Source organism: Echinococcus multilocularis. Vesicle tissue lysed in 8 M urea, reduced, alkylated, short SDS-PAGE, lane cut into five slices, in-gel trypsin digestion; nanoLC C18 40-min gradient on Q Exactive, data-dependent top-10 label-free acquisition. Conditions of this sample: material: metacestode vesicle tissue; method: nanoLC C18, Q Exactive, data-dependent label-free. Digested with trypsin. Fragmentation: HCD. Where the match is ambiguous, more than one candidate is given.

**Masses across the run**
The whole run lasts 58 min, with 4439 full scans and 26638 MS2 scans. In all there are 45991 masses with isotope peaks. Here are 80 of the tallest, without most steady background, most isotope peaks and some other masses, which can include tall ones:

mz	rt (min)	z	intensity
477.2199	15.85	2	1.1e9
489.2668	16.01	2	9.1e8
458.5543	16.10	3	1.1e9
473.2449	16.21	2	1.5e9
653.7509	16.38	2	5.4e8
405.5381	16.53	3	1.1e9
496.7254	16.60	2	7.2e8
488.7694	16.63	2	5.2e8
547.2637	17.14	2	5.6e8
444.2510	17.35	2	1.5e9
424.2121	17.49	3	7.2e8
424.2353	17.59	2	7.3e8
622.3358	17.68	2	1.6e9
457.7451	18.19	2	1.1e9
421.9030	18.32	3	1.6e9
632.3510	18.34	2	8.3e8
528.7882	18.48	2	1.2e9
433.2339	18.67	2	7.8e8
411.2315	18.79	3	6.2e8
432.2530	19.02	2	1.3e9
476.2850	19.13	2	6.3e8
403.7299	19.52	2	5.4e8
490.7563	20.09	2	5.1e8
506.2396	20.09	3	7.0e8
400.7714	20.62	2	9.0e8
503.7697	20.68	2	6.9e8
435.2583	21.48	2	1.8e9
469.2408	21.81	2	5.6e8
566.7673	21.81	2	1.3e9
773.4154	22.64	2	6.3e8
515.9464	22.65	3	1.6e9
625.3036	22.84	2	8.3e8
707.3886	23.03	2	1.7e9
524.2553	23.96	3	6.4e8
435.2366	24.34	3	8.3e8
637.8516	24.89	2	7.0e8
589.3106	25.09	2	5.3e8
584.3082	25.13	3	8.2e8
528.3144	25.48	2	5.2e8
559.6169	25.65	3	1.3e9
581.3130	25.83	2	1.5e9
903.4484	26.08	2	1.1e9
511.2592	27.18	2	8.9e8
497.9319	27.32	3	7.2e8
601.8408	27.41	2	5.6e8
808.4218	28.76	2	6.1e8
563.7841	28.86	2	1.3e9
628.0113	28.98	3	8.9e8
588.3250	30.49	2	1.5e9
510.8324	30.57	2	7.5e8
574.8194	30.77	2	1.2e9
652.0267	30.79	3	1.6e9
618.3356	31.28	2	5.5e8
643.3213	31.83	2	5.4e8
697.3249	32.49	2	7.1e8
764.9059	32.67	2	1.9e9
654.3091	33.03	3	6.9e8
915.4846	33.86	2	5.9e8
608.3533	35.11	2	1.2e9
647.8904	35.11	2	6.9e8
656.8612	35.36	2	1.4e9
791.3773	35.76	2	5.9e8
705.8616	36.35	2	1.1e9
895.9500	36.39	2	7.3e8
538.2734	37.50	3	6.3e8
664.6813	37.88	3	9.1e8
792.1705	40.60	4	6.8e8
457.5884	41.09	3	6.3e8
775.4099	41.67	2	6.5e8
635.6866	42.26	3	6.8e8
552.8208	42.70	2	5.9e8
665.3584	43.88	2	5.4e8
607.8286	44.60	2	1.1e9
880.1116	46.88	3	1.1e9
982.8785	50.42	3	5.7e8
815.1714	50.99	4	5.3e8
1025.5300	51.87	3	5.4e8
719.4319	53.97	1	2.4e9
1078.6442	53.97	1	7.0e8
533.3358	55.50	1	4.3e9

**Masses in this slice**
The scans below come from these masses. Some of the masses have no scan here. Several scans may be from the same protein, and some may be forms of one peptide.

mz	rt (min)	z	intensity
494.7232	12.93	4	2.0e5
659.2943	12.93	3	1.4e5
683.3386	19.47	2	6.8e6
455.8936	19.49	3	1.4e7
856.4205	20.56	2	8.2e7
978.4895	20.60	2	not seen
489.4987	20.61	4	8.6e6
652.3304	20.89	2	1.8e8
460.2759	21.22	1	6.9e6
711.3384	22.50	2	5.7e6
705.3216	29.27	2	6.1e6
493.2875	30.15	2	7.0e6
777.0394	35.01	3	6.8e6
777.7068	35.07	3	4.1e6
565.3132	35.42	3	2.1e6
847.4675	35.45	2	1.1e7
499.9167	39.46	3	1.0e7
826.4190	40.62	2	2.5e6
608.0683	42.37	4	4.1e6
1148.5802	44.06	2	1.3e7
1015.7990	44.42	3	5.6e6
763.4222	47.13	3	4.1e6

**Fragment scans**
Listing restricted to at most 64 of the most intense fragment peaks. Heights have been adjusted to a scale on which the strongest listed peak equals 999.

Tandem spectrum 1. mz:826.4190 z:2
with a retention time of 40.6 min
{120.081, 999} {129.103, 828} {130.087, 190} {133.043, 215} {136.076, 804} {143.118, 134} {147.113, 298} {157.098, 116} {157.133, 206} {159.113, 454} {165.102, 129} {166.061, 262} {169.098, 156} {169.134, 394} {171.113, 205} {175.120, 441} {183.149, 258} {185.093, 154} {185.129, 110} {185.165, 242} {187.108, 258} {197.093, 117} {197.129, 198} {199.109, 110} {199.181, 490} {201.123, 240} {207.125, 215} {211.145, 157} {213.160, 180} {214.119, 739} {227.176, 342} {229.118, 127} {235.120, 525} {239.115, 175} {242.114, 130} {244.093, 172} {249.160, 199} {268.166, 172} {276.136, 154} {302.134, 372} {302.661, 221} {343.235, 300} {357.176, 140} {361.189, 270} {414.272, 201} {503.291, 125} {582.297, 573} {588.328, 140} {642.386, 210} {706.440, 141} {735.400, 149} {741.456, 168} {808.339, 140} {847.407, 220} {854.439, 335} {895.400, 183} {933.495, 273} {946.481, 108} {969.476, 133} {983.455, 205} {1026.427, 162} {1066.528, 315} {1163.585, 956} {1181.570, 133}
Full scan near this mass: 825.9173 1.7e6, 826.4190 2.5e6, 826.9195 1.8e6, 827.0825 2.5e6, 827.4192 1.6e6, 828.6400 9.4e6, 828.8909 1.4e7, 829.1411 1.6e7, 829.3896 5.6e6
Leading candidate: VNFQPPDGFFLAGSR
Estimated confidence: confident, 99%
Close rivals: -
Identified fragments: y1 +R = 175.12; y5 = 503.29; y8 +GFF = 854.44; y9 +D = 969.48; y10 +P = 1066.53; y11 +P = 1163.59; y11 2+ = 582.30; b2 +VN = 214.12; b3 +F = 361.19; b2-NH3 = 197.09; imm(F) = 120.08

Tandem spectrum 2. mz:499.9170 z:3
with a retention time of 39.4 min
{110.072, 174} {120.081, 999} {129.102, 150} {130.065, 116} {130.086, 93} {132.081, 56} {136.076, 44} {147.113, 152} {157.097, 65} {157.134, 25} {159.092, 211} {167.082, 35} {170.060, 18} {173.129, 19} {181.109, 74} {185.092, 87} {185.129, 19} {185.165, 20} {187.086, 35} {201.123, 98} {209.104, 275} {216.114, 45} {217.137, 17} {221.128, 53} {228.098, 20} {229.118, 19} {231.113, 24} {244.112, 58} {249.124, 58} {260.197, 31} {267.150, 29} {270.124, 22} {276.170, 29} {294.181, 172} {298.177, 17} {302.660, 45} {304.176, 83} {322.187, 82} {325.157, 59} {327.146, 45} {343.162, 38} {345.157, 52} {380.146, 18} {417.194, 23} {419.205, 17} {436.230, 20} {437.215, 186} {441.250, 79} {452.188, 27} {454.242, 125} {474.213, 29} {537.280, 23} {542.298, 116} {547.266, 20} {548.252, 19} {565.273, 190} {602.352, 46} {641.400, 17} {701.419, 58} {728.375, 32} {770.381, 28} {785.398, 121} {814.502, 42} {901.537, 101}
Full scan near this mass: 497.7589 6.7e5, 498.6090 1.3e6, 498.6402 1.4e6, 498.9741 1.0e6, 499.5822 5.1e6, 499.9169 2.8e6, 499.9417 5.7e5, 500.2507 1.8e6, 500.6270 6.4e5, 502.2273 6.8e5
Leading candidate: HAIDQFGWTFFK with an M+1 precursor
Estimated confidence: probable, 90%
Close rivals: -
Identified fragments: y1 +K = 147.11; y2 +F = 294.18; y3 +F = 441.25; y3 2+ = 221.13; y4 +T = 542.30; y5 +W = 728.38; y6 +G = 785.40; b2 +HA = 209.10; b3 +I = 322.19; b4 +D = 437.22; b5 +Q = 565.27; y1-H2O = 129.10; y1-NH3 = 130.09; y2-H2O = 276.17; b3-H2O = 304.18; b4-H2O = 419.21; b5-H2O = 547.27; b5-NH3 = 548.25; a2 = 181.11; a5 = 537.28; int AI-CO = 157.13; int AI = 185.13; int ID-CO = 201.12; int ID = 229.12; int TF-H2O = 231.11; int TF = 249.12; int GWT-H2O = 327.15; int GWT = 345.16; imm(H) = 110.07; imm(F) = 120.08; imm(W) = 159.09

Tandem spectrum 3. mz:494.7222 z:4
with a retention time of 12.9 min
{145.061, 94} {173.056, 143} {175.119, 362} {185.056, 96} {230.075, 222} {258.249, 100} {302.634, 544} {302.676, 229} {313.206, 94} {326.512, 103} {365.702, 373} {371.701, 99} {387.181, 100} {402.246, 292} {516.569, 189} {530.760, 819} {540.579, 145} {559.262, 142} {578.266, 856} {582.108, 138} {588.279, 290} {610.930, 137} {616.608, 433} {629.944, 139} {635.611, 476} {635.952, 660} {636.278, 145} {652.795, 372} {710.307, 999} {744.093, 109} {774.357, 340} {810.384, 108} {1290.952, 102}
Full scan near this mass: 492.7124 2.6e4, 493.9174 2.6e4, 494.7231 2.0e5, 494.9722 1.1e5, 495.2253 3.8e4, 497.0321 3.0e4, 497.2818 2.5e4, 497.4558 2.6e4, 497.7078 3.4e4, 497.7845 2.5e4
Leading candidate: AGDGGAKDEDSNEGRDGVAR
Estimated confidence: confident, 99%
Close rivals: -
Identified fragments: y1 +R = 175.12; y4 +GVA = 402.25; y7 2+ +GRD = 365.70; y10 2+ +SNE = 530.76; y11 2+ +D = 588.28; y12 2+ +E = 652.80; y13 2+ +D = 710.31; y14 2+ +K = 774.36; y14 3+ = 516.57; y16 3+ +GA = 559.26; y17 3+ +G = 578.27; y18 3+ +D = 616.61; y19 3+ +G = 635.61; int GD-CO = 145.06; int GD = 173.06; int GDG = 230.08

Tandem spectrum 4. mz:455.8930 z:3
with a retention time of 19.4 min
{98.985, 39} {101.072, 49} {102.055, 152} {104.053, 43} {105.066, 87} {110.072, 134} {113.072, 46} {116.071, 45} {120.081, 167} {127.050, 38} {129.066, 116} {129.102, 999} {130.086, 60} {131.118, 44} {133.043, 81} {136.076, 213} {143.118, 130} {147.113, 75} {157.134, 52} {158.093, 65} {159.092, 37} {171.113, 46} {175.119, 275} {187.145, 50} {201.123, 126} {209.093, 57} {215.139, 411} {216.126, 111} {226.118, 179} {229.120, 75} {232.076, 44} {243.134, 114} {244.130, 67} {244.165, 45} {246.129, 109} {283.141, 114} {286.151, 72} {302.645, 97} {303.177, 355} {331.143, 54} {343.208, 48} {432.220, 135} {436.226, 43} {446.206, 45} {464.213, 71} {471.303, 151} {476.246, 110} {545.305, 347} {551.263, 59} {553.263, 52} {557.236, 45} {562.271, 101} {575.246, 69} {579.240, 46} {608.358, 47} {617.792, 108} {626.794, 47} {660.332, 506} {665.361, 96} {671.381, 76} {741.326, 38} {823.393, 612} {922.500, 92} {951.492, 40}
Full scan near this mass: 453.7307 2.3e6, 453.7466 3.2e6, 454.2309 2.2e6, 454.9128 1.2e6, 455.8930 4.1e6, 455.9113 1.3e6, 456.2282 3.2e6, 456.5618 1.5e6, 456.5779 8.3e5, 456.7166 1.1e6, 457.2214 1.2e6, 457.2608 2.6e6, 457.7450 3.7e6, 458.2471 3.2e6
Leading candidate: LEGDKYDLEQR
Estimated confidence: confident, 99%
Close rivals: -
Identified fragments: y1 +R = 175.12; y2 +Q = 303.18; y3 +E = 432.22; y4 +L = 545.31; y5 +D = 660.33; y6 +Y = 823.39; y7 +K = 951.49; y7 2+ = 476.25; y9 2+ +GD = 562.27; y10 2+ +E = 626.79; b2 +LE = 243.13; y1-NH3 = 158.09; y2-NH3 = 286.15; y9-H2O 2+ = 553.26; y10-H2O 2+ = 617.79; a2 = 215.14; int DL-CO = 201.12; int DL = 229.12; int DK = 244.13; int GDKY = 464.21; imm(Q) = 101.07; imm(E) = 102.06; imm(Y) = 136.08

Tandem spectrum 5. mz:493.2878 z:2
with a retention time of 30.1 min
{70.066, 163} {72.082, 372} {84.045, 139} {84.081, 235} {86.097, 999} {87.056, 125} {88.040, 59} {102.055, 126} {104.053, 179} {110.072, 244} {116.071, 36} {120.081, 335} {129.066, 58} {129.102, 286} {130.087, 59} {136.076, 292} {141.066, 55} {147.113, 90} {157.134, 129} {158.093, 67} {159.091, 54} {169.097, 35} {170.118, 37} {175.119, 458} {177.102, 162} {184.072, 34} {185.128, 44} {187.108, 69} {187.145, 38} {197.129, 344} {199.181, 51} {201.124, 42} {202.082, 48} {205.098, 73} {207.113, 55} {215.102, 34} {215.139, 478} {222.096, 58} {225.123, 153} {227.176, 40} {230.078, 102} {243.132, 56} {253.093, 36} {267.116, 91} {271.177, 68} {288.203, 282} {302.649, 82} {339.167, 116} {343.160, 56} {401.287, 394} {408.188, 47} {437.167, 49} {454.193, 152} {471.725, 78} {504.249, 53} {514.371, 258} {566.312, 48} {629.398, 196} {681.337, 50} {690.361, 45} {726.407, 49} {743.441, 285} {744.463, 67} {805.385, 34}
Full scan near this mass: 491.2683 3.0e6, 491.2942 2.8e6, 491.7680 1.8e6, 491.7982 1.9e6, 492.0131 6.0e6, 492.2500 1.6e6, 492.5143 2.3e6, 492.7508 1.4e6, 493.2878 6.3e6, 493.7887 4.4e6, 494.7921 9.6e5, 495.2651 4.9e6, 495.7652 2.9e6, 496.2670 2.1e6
Leading candidate: ELNDIILR
Estimated confidence: confident, 99%
Close rivals: -
Identified fragments: y1 +R = 175.12; y2 +L = 288.20; y3 +I = 401.29; y4 +I = 514.37; y5 +D = 629.40; y6 +N = 743.44; b2 +EL = 243.13; y1-NH3 = 158.09; y2-NH3 = 271.18; b2-H2O = 225.12; b3-H2O = 339.17; b4-H2O = 454.19; a1 = 102.06; a2 = 215.14; int II-CO = 199.18; int ND-CO = 202.08; int II = 227.18; int ND = 230.08; int LND = 343.16; imm(E-H2O) = 84.05; imm(L/I) = 86.10; imm(N) = 87.06; imm(D) = 88.04

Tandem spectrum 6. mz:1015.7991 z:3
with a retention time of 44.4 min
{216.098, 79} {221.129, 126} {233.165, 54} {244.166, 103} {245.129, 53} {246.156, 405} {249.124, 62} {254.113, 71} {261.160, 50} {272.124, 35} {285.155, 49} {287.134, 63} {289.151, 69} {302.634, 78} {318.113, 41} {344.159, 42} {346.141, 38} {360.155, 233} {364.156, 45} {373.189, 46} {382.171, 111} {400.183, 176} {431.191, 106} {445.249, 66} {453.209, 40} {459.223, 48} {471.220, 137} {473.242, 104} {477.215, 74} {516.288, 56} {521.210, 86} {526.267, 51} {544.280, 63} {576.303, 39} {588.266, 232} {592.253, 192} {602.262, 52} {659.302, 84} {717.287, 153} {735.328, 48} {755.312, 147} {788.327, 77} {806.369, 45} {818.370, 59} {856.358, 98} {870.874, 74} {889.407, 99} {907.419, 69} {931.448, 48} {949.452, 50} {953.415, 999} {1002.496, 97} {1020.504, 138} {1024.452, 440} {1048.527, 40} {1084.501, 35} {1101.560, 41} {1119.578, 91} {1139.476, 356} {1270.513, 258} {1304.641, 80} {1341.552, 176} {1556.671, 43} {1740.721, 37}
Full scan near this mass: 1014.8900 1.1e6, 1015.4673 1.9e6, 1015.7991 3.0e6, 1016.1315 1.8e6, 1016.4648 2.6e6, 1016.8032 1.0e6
Leading candidate: APFDIDFTLVGQPSSQAMDAPTYAC(+57.02)DAR with an M+1 precursor
Estimated confidence: confident, 99%
Close rivals: -
Identified fragments: y2 +AR = 246.16; y4 +C(+57.02)D = 521.21; y5 +A = 592.25; y6 +Y = 755.31; y7 +T = 856.36; y8 +P = 953.42; y8 2+ = 477.22; y9 +A = 1024.45; y10 +D = 1139.48; y11 +M = 1270.51; y12 +A = 1341.55; y16 = 1740.72; y16 2+ = 870.87; b4 = 431.19; b5 +I = 544.28; b6 +D = 659.30; b7 +F = 806.37; b8 +T = 907.42; b9 +L = 1020.50; b10 +V = 1119.58; b12 +GQ = 1304.64; y3-NH3 = 344.16; b5-H2O = 526.27; b8-H2O = 889.41; b9-H2O = 1002.50; b10-H2O = 1101.56; int SQ = 216.10; int FT-CO = 221.13; int PF = 245.13; int FT = 249.12; int PSS-H2O = 254.11; int PSS = 272.12; int VGQ = 285.16; int SQA = 287.13; int AMD = 318.11; int PFD = 360.16; int QPSS = 400.18; int PSSQA = 471.22; int PFDI = 473.24; int PFDID = 588.27; int PSSQAM = 602.26

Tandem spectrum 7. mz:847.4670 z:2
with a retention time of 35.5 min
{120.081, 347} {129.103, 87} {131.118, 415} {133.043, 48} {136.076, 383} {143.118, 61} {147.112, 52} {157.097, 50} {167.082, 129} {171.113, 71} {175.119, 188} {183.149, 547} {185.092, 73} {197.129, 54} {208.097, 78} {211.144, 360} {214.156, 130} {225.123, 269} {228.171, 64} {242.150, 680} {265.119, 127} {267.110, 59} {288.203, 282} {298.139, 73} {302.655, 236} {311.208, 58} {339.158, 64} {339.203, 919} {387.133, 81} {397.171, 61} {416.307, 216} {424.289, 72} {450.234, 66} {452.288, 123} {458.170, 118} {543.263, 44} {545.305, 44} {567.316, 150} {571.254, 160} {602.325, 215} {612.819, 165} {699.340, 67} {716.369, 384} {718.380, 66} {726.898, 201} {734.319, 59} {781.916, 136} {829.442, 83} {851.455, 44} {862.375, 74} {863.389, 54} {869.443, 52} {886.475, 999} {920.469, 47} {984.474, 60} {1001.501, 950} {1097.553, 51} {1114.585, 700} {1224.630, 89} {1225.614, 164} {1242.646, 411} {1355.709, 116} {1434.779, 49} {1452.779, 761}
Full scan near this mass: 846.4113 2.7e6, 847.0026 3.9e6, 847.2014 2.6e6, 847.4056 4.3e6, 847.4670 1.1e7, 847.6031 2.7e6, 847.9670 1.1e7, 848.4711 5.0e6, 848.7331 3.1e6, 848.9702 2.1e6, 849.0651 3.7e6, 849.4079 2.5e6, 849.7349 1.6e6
Leading candidate: IQPLQIDGLNGEQLR
Estimated confidence: confident, 99%
Close rivals: -
Identified fragments: y1 +R = 175.12; y2 +L = 288.20; y4 +EQ = 545.31; y5 +G = 602.33; y6 +N = 716.37; y8 +GL = 886.48; y9 +D = 1001.50; y10 +I = 1114.59; y11 +Q = 1242.65; y13 +PL = 1452.78; y13 2+ = 726.90; b2 +IQ = 242.15; b3 +P = 339.20; b4 +L = 452.29; y6-NH3 = 699.34; y8-NH3 = 869.44; y9-NH3 = 984.47; y10-NH3 = 1097.55; y11-H2O = 1224.63; y11-NH3 = 1225.61; y11-H2O 2+ = 612.82; y13-H2O = 1434.78; y13-NH3 2+ = 718.38; y14-H2O 2+ = 781.92; b2-NH3 = 225.12; a2 = 214.16; a3 = 311.21; a4 = 424.29; int GL-CO = 143.12; int GL = 171.11; int PL-CO = 183.15; int PL = 211.14; int PLQID = 567.32

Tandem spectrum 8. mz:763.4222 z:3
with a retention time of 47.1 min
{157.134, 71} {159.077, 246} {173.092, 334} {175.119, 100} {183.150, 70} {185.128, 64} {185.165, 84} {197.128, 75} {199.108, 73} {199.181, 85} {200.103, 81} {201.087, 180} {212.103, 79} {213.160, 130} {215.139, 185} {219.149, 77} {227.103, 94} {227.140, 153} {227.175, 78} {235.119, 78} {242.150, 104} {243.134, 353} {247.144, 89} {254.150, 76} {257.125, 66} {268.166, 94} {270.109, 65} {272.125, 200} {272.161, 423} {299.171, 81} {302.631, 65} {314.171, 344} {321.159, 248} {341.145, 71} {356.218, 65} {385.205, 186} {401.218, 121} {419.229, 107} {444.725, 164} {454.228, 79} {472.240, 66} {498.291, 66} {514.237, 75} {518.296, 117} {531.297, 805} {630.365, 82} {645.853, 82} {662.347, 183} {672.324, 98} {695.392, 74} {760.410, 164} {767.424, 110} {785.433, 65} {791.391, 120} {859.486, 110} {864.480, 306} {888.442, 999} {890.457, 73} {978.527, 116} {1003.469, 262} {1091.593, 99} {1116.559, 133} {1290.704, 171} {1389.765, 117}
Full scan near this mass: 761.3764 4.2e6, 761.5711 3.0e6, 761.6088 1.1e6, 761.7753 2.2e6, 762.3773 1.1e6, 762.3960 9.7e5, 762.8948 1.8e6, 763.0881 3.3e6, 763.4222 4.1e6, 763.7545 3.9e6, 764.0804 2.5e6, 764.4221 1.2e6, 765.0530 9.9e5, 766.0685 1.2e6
Leading candidate: unknown

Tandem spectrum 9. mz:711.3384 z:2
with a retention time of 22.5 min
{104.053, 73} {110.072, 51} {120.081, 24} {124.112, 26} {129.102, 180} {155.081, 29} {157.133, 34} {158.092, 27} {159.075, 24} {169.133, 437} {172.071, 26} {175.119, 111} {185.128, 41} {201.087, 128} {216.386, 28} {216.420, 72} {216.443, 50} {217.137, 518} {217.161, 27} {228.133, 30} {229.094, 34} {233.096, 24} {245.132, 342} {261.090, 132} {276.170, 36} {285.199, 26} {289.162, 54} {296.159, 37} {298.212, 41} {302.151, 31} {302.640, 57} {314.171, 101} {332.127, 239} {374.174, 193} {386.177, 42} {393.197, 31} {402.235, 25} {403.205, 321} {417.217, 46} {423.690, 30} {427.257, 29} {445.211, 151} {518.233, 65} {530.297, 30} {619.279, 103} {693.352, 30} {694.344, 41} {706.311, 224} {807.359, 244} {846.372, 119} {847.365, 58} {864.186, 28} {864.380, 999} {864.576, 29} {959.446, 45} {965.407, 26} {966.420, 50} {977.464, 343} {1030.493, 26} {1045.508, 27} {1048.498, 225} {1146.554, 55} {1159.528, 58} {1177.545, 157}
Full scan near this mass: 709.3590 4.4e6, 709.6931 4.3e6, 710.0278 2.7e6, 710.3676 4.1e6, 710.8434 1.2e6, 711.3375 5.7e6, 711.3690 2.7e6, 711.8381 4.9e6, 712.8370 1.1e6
Leading candidate: LMEALGTSTDNGGR
Estimated confidence: confident, 99%
Close rivals: -
Identified fragments: y1 +R = 175.12; y3 +GG = 289.16; y4 +N = 403.21; y5 +D = 518.23; y6 +T = 619.28; y7 +S = 706.31; y8 +T = 807.36; y9 +G = 864.38; y10 +L = 977.46; y11 +A = 1048.50; y12 +E = 1177.55; b2 +LM = 245.13; b3 +E = 374.17; b4 +A = 445.21; y1-NH3 = 158.09; y4-NH3 = 386.18; y9-H2O = 846.37; y9-H2O 2+ = 423.69; y10-H2O = 959.45; y11-H2O = 1030.49; y12-H2O = 1159.53; a2 = 217.14; a4 = 417.22; int AL-CO = 157.13; int GT = 159.08; int NG = 172.07; int AL = 185.13; int EA = 201.09; int NGG = 229.09; int ME-CO = 233.10; int ME = 261.09; int EAL-H2O = 296.16; int EAL = 314.17; int MEA = 332.13; imm(M) = 104.05

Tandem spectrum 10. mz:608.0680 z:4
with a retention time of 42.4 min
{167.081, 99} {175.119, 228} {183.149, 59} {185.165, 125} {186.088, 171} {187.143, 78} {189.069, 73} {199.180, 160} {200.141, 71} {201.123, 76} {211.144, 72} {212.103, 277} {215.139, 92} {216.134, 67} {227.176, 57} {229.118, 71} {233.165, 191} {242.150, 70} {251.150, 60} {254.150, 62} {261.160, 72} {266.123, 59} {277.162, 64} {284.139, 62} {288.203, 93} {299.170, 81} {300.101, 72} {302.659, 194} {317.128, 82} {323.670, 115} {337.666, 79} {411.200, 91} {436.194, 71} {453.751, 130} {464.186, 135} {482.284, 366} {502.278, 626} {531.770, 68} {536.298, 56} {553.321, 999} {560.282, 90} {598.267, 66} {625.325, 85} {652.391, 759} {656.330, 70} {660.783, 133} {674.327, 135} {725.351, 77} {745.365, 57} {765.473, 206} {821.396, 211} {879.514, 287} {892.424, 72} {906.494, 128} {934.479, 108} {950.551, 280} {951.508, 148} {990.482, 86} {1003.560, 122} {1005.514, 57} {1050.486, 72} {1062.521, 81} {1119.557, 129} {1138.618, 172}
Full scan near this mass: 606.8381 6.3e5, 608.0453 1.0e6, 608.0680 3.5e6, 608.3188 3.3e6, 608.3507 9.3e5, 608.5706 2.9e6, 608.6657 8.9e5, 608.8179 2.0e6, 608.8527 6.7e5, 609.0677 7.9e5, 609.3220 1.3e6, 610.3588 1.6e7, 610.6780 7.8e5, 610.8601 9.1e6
Leading candidate: ASAPNDHPLFIQGMANLVAGHLR
Estimated confidence: probable, 90%
Close rivals: -
Identified fragments: y1 +R = 175.12; y2 +L = 288.20; y4 +GH = 482.28; y5 +A = 553.32; y5 2+ = 277.16; y6 +V = 652.39; y7 +L = 765.47; y8 +N = 879.51; y9 +A = 950.55; y11 +GM = 1138.62; b10 = 1050.49; y5-NH3 = 536.30; y12-NH3 2+ = 625.33; b3-H2O = 212.10; b21-H2O 2+ = 1062.52; b22-NH3 2+ = 1119.56; int PL-CO = 183.15; int QG = 186.09; int GM = 189.07; int PL = 211.14; int LF-CO = 233.17; int IQ = 242.15; int HL = 251.15; int LF = 261.16; int AGH = 266.12; int IQG = 299.17; int QGM = 317.13; int PNDH = 464.19; int PNDHPL = 674.33

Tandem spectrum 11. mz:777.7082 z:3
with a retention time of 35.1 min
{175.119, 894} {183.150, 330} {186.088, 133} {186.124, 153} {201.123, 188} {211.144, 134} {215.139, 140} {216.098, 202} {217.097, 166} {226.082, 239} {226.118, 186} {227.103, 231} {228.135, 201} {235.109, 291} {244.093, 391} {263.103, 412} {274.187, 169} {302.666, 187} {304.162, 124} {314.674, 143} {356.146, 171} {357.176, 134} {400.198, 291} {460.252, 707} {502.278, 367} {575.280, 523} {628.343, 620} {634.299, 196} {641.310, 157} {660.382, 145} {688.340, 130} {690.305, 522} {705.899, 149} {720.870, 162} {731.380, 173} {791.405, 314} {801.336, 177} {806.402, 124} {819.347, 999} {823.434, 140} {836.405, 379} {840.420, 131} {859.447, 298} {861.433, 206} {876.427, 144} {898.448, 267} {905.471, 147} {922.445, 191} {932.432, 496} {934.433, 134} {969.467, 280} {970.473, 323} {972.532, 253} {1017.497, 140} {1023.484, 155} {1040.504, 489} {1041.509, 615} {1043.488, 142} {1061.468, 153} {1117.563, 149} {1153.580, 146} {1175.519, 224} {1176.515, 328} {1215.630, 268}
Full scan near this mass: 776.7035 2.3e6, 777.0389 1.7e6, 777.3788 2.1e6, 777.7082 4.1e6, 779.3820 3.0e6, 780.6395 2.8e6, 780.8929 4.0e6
Leading candidate: YVHPLTEEAINEIEDDGVER with an M+3 precursor
Estimated confidence: confident, 99%
Close rivals: -
Identified fragments: y1 +R = 175.12; y2 +E = 304.16; y4 +GV = 460.25; y5 +D = 575.28; y6 +D = 690.31; y7 +E = 819.35; y8 +I = 932.43; y9 +E = 1061.47; y10 +N = 1175.52; b3 +YVH = 400.20; b7 = 840.42; b8 +E = 969.47; b9 +A = 1040.50; b10 +I = 1153.58; y7-H2O = 801.34; int INE = 357.18; int PLTEEA = 641.31; b8 isotope = 970.47; b9 isotope = 1041.51; y10 isotope = 1176.52

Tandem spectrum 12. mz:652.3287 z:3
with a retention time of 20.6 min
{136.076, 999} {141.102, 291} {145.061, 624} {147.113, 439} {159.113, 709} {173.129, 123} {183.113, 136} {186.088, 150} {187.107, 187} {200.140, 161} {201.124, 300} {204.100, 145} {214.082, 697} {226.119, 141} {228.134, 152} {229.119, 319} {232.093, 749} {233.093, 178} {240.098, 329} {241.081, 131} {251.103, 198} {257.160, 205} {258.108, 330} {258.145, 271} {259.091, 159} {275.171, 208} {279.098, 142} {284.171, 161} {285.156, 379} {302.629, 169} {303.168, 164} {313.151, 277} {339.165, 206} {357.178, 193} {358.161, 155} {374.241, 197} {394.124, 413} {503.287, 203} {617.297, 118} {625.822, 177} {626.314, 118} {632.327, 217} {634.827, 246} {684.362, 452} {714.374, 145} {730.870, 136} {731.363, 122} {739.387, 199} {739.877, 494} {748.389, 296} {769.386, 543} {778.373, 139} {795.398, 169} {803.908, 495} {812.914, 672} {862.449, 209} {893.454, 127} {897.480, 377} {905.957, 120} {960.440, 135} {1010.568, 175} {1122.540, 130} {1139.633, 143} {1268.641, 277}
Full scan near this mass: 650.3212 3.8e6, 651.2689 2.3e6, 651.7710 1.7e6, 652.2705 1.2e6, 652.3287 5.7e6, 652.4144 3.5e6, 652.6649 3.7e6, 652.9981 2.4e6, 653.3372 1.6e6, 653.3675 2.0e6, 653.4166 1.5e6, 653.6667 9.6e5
Leading candidate: SGSVEQVEEIKHEEVQK
Estimated confidence: confident, 99%
Close rivals: -
Identified fragments: y1 +K = 147.11; y2 +Q = 275.17; y3 +V = 374.24; y4 +E = 503.29; y5 +E = 632.33; y6 +H = 769.39; y7 +K = 897.48; y8 +I = 1010.57; y10 +EE = 1268.64; y10 2+ = 634.83; y11 2+ +V = 684.36; y12 2+ +Q = 748.39; y13 2+ +E = 812.91; y14 2+ +V = 862.45; y15 2+ +S = 905.96; b2 +SG = 145.06; b3 +S = 232.09; y2-H2O = 257.16; y2-NH3 = 258.15; y10-H2O 2+ = 625.82; y10-NH3 2+ = 626.31; y12-H2O 2+ = 739.39; y12-NH3 2+ = 739.88; y13-H2O 2+ = 803.91; b3-H2O = 214.08; b4-H2O = 313.15; a3 = 204.10; int SV-CO = 159.11; int SV = 187.11; int QV-CO = 200.14; int VE-CO = 201.12; int QV = 228.13; int VE = 229.12; int EQ-H2O = 240.10; int EE-H2O = 241.08; int EQ = 258.11; int EE = 259.09; int VEQ-H2O = 339.17; int VEQ = 357.18; int VEE = 358.16; b3 isotope = 233.09

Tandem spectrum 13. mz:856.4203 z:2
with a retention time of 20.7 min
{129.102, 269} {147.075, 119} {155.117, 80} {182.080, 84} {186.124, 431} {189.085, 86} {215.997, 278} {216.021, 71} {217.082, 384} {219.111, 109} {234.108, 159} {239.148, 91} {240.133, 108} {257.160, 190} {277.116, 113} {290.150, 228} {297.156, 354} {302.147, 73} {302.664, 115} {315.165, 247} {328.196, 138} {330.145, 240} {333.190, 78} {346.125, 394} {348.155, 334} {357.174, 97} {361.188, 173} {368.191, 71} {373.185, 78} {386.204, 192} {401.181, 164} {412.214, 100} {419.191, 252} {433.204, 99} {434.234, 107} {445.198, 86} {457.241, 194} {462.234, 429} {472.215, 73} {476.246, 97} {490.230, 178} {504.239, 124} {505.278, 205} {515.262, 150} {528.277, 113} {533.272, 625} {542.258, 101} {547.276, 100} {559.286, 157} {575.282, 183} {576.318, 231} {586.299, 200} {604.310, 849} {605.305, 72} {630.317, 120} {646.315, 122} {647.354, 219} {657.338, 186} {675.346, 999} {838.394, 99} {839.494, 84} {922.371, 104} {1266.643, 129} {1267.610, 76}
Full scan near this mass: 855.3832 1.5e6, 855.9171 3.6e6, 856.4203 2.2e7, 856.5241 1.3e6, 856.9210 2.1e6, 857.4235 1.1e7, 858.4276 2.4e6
Leading candidate: no peptide assigned

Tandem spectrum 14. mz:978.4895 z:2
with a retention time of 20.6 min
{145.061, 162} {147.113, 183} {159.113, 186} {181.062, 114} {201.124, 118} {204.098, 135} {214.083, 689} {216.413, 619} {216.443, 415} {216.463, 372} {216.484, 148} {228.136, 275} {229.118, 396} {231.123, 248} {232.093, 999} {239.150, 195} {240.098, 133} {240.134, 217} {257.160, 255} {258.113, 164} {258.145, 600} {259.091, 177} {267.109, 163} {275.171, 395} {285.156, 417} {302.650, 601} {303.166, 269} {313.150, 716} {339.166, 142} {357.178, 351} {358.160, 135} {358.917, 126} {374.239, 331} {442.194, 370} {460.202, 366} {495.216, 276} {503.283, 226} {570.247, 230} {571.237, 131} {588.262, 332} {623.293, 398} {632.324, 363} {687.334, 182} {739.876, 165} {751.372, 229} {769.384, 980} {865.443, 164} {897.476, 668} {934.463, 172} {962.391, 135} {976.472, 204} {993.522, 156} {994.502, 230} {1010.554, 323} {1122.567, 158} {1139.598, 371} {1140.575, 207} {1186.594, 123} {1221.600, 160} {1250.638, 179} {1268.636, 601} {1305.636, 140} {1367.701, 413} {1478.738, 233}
Leading candidate: SGSVEQVEEIKHEEVQK with an M+1 precursor
Estimated confidence: confident, 99%
Close rivals: -
Identified fragments: y1 +K = 147.11; y2 +Q = 275.17; y3 +V = 374.24; y4 +E = 503.28; y5 +E = 632.32; y6 +H = 769.38; y7 +K = 897.48; y8 +I = 1010.55; y9 +E = 1139.60; y10 +E = 1268.64; y11 +V = 1367.70; y16 2+ = 934.46; b2 +SG = 145.06; b3 +S = 232.09; b5 +VE = 460.20; b6 +Q = 588.26; b7 +V = 687.33; b11 = 1186.59; y2-H2O = 257.16; y2-NH3 = 258.15; y6-H2O = 751.37; y8-NH3 = 993.52; y9-NH3 = 1122.57; y10-H2O = 1250.64; y12-NH3 = 1478.74; y12-NH3 2+ = 739.88; b3-H2O = 214.08; b4-H2O = 313.15; b5-H2O = 442.19; b6-H2O = 570.25; b6-NH3 = 571.24; b12-H2O = 1305.64; a3 = 204.10; int VE-CO = 201.12; int QV = 228.14; int VE = 229.12; int EE = 259.09; int HE = 267.11; int VEQ-H2O = 339.17; int VEQ = 357.18; int VEE = 358.16; int HEEV = 495.22

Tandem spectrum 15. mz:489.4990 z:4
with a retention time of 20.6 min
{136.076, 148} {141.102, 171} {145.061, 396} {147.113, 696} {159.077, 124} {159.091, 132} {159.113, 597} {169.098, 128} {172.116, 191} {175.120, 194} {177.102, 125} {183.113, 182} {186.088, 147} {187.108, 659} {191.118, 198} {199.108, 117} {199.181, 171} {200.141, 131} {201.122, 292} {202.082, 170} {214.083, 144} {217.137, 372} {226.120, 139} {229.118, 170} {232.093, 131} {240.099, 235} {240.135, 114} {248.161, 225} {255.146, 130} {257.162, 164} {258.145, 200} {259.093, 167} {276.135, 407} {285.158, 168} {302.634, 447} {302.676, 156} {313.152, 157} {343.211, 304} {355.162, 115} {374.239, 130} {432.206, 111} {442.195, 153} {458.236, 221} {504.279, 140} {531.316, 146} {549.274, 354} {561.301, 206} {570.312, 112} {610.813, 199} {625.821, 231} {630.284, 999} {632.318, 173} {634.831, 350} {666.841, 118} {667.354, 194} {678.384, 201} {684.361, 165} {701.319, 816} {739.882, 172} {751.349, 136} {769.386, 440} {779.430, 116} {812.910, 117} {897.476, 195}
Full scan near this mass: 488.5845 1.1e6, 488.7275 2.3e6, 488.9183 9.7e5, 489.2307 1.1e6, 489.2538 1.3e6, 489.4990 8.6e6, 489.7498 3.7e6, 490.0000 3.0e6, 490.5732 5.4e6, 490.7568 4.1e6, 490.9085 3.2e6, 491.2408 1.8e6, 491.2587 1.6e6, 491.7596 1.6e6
The same neutral mass as scan 12, in a different charge state and at about the same time. Shared peaks include scan 12's y1, y3, y5, y6, y7, y10 2+, y11 2+ and y13 2+.
Leading candidate: SGSVEQVEEIKHEEVQK
Estimated confidence: confident, 99%
Close rivals: -
Identified fragments: y1 +K = 147.11; y3 +VQ = 374.24; y5 +EE = 632.32; y6 +H = 769.39; y7 +K = 897.48; y9 2+ +EI = 570.31; y10 2+ +E = 634.83; y11 2+ +V = 684.36; y13 2+ +EQ = 812.91; b2 +SG = 145.06; b3 +S = 232.09; y2-H2O = 257.16; y2-NH3 = 258.15; y9-H2O 2+ = 561.30; y10-H2O 2+ = 625.82; y12-NH3 2+ = 739.88; b3-H2O = 214.08; b4-H2O = 313.15; b5-H2O = 442.20

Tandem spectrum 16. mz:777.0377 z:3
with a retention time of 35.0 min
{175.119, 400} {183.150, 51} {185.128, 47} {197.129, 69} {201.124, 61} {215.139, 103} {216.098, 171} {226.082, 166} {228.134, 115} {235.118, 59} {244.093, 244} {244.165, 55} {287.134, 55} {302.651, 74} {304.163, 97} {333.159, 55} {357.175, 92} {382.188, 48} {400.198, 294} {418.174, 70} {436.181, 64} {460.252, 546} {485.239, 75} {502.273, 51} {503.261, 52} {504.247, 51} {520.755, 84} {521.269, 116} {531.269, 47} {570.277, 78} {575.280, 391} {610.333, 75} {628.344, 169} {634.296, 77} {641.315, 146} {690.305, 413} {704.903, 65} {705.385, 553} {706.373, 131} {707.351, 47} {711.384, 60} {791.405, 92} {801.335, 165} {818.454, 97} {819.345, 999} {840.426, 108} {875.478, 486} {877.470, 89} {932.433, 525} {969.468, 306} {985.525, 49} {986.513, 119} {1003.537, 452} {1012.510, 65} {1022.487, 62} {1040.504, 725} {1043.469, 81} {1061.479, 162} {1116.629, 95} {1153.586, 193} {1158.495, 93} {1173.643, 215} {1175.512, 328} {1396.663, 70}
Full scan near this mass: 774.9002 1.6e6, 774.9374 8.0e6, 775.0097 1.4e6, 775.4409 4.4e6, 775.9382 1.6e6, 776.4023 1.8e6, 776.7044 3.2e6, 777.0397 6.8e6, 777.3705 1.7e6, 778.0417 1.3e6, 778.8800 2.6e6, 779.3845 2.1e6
Leading candidate: YVHPLTEEAINEIEDDGVER with an M+1 precursor
Estimated confidence: confident, 99%
Close rivals: -
Identified fragments: y1 +R = 175.12; y2 +E = 304.16; y4 +GV = 460.25; y5 +D = 575.28; y6 +D = 690.31; y7 +E = 819.35; y8 +I = 932.43; y9 +E = 1061.48; y10 +N = 1175.51; b3 +YVH = 400.20; b5 +PL = 610.33; b6 +T = 711.38; b7 +E = 840.43; b8 +E = 969.47; b8 2+ = 485.24; b9 +A = 1040.50; b9 2+ = 520.76; b10 +I = 1153.59; b12 +NE = 1396.66; y2-NH3 = 287.13; y7-H2O = 801.34; y9-H2O = 1043.47; y10-NH3 = 1158.50; b3-H2O = 382.19; b9-H2O = 1022.49; a9 = 1012.51; int AI = 185.13; int LT-H2O = 197.13; int LT = 215.14; int NE-CO = 216.10; int NE-H2O = 226.08; int IN = 228.13; int HP = 235.12; int NE = 244.09; int INE = 357.18; int PLTEE = 570.28; int PLTEEA = 641.32

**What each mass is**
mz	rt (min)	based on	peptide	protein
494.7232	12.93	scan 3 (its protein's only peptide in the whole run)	AGDGGAKDEDSNEGRDGVAR	Oxysterol binding protein 1 (A0A068Y8H0) (rests on one peptide)
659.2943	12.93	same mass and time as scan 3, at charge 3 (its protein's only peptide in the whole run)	AGDGGAKDEDSNEGRDGVAR	Oxysterol binding protein 1 (A0A068Y8H0) (rests on one peptide)
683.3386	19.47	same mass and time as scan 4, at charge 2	LEGDKYDLEQR	Oncosphere protein tso22 (A0A068YHZ0)
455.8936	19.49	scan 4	LEGDKYDLEQR	Oncosphere protein tso22 (A0A068YHZ0)
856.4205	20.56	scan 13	unlabelled	-
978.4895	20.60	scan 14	SGSVEQVEEIKHEEVQK with an M+1 precursor	Oncosphere protein tso22 (A0A068YHZ0)
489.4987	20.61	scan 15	SGSVEQVEEIKHEEVQK	Oncosphere protein tso22 (A0A068YHZ0)
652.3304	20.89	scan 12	SGSVEQVEEIKHEEVQK	Oncosphere protein tso22 (A0A068YHZ0)
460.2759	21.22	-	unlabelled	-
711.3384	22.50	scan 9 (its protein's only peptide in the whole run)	LMEALGTSTDNGGR	Niemann Pick C1 protein (A0A068YFG4) (rests on one peptide)
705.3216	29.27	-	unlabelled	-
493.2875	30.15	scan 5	ELNDIILR	Oncosphere protein tso22 (A0A068YHZ0)
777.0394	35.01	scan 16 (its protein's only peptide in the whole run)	YVHPLTEEAINEIEDDGVER with an M+1 precursor	Ferrochelatase (A0A087VZ64) (rests on one peptide)
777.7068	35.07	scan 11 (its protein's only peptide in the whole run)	YVHPLTEEAINEIEDDGVER with an M+3 precursor	Ferrochelatase (A0A087VZ64) (rests on one peptide)
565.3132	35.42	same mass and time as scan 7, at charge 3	IQPLQIDGLNGEQLR	Oncosphere protein tso22 (A0A068YHZ0)
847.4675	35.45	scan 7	IQPLQIDGLNGEQLR	Oncosphere protein tso22 (A0A068YHZ0)
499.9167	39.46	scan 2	HAIDQFGWTFFK with an M+1 precursor	-
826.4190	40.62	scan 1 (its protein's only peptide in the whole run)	VNFQPPDGFFLAGSR	Lupus la ribonucleoprotein (A0A068Y8A2) (rests on one peptide)
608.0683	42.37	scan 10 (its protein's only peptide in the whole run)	ASAPNDHPLFIQGMANLVAGHLR	Ferrochelatase (A0A087VZ64) (rests on one peptide)
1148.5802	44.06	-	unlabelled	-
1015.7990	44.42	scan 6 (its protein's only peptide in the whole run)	APFDIDFTLVGQPSSQAMDAPTYAC(+57.02)DAR with an M+1 precursor	Niemann Pick C1 protein (A0A068YFG4) (rests on one peptide)
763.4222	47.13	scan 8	unlabelled	-

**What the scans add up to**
- Scans 4, 5, 7, 12, 14 and 15: 4 peptides of Oncosphere protein tso22 (EmuJ_000962000, A0A068YHZ0). These scans cover residues 149-165, 182-196 and 201-219 of its 356 residues.
- Scans 6 and 9: 2 peptides of Niemann Pick C1 protein (EmuJ_001107950, A0A068YFG4). These scans cover residues 184-225 of its 1366 residues.
- Scans 10, 11 and 16: 2 peptides of Ferrochelatase (EmuJ_000129100, A0A087VZ64). These scans cover residues 65-84 and 291-313 of its 371 residues.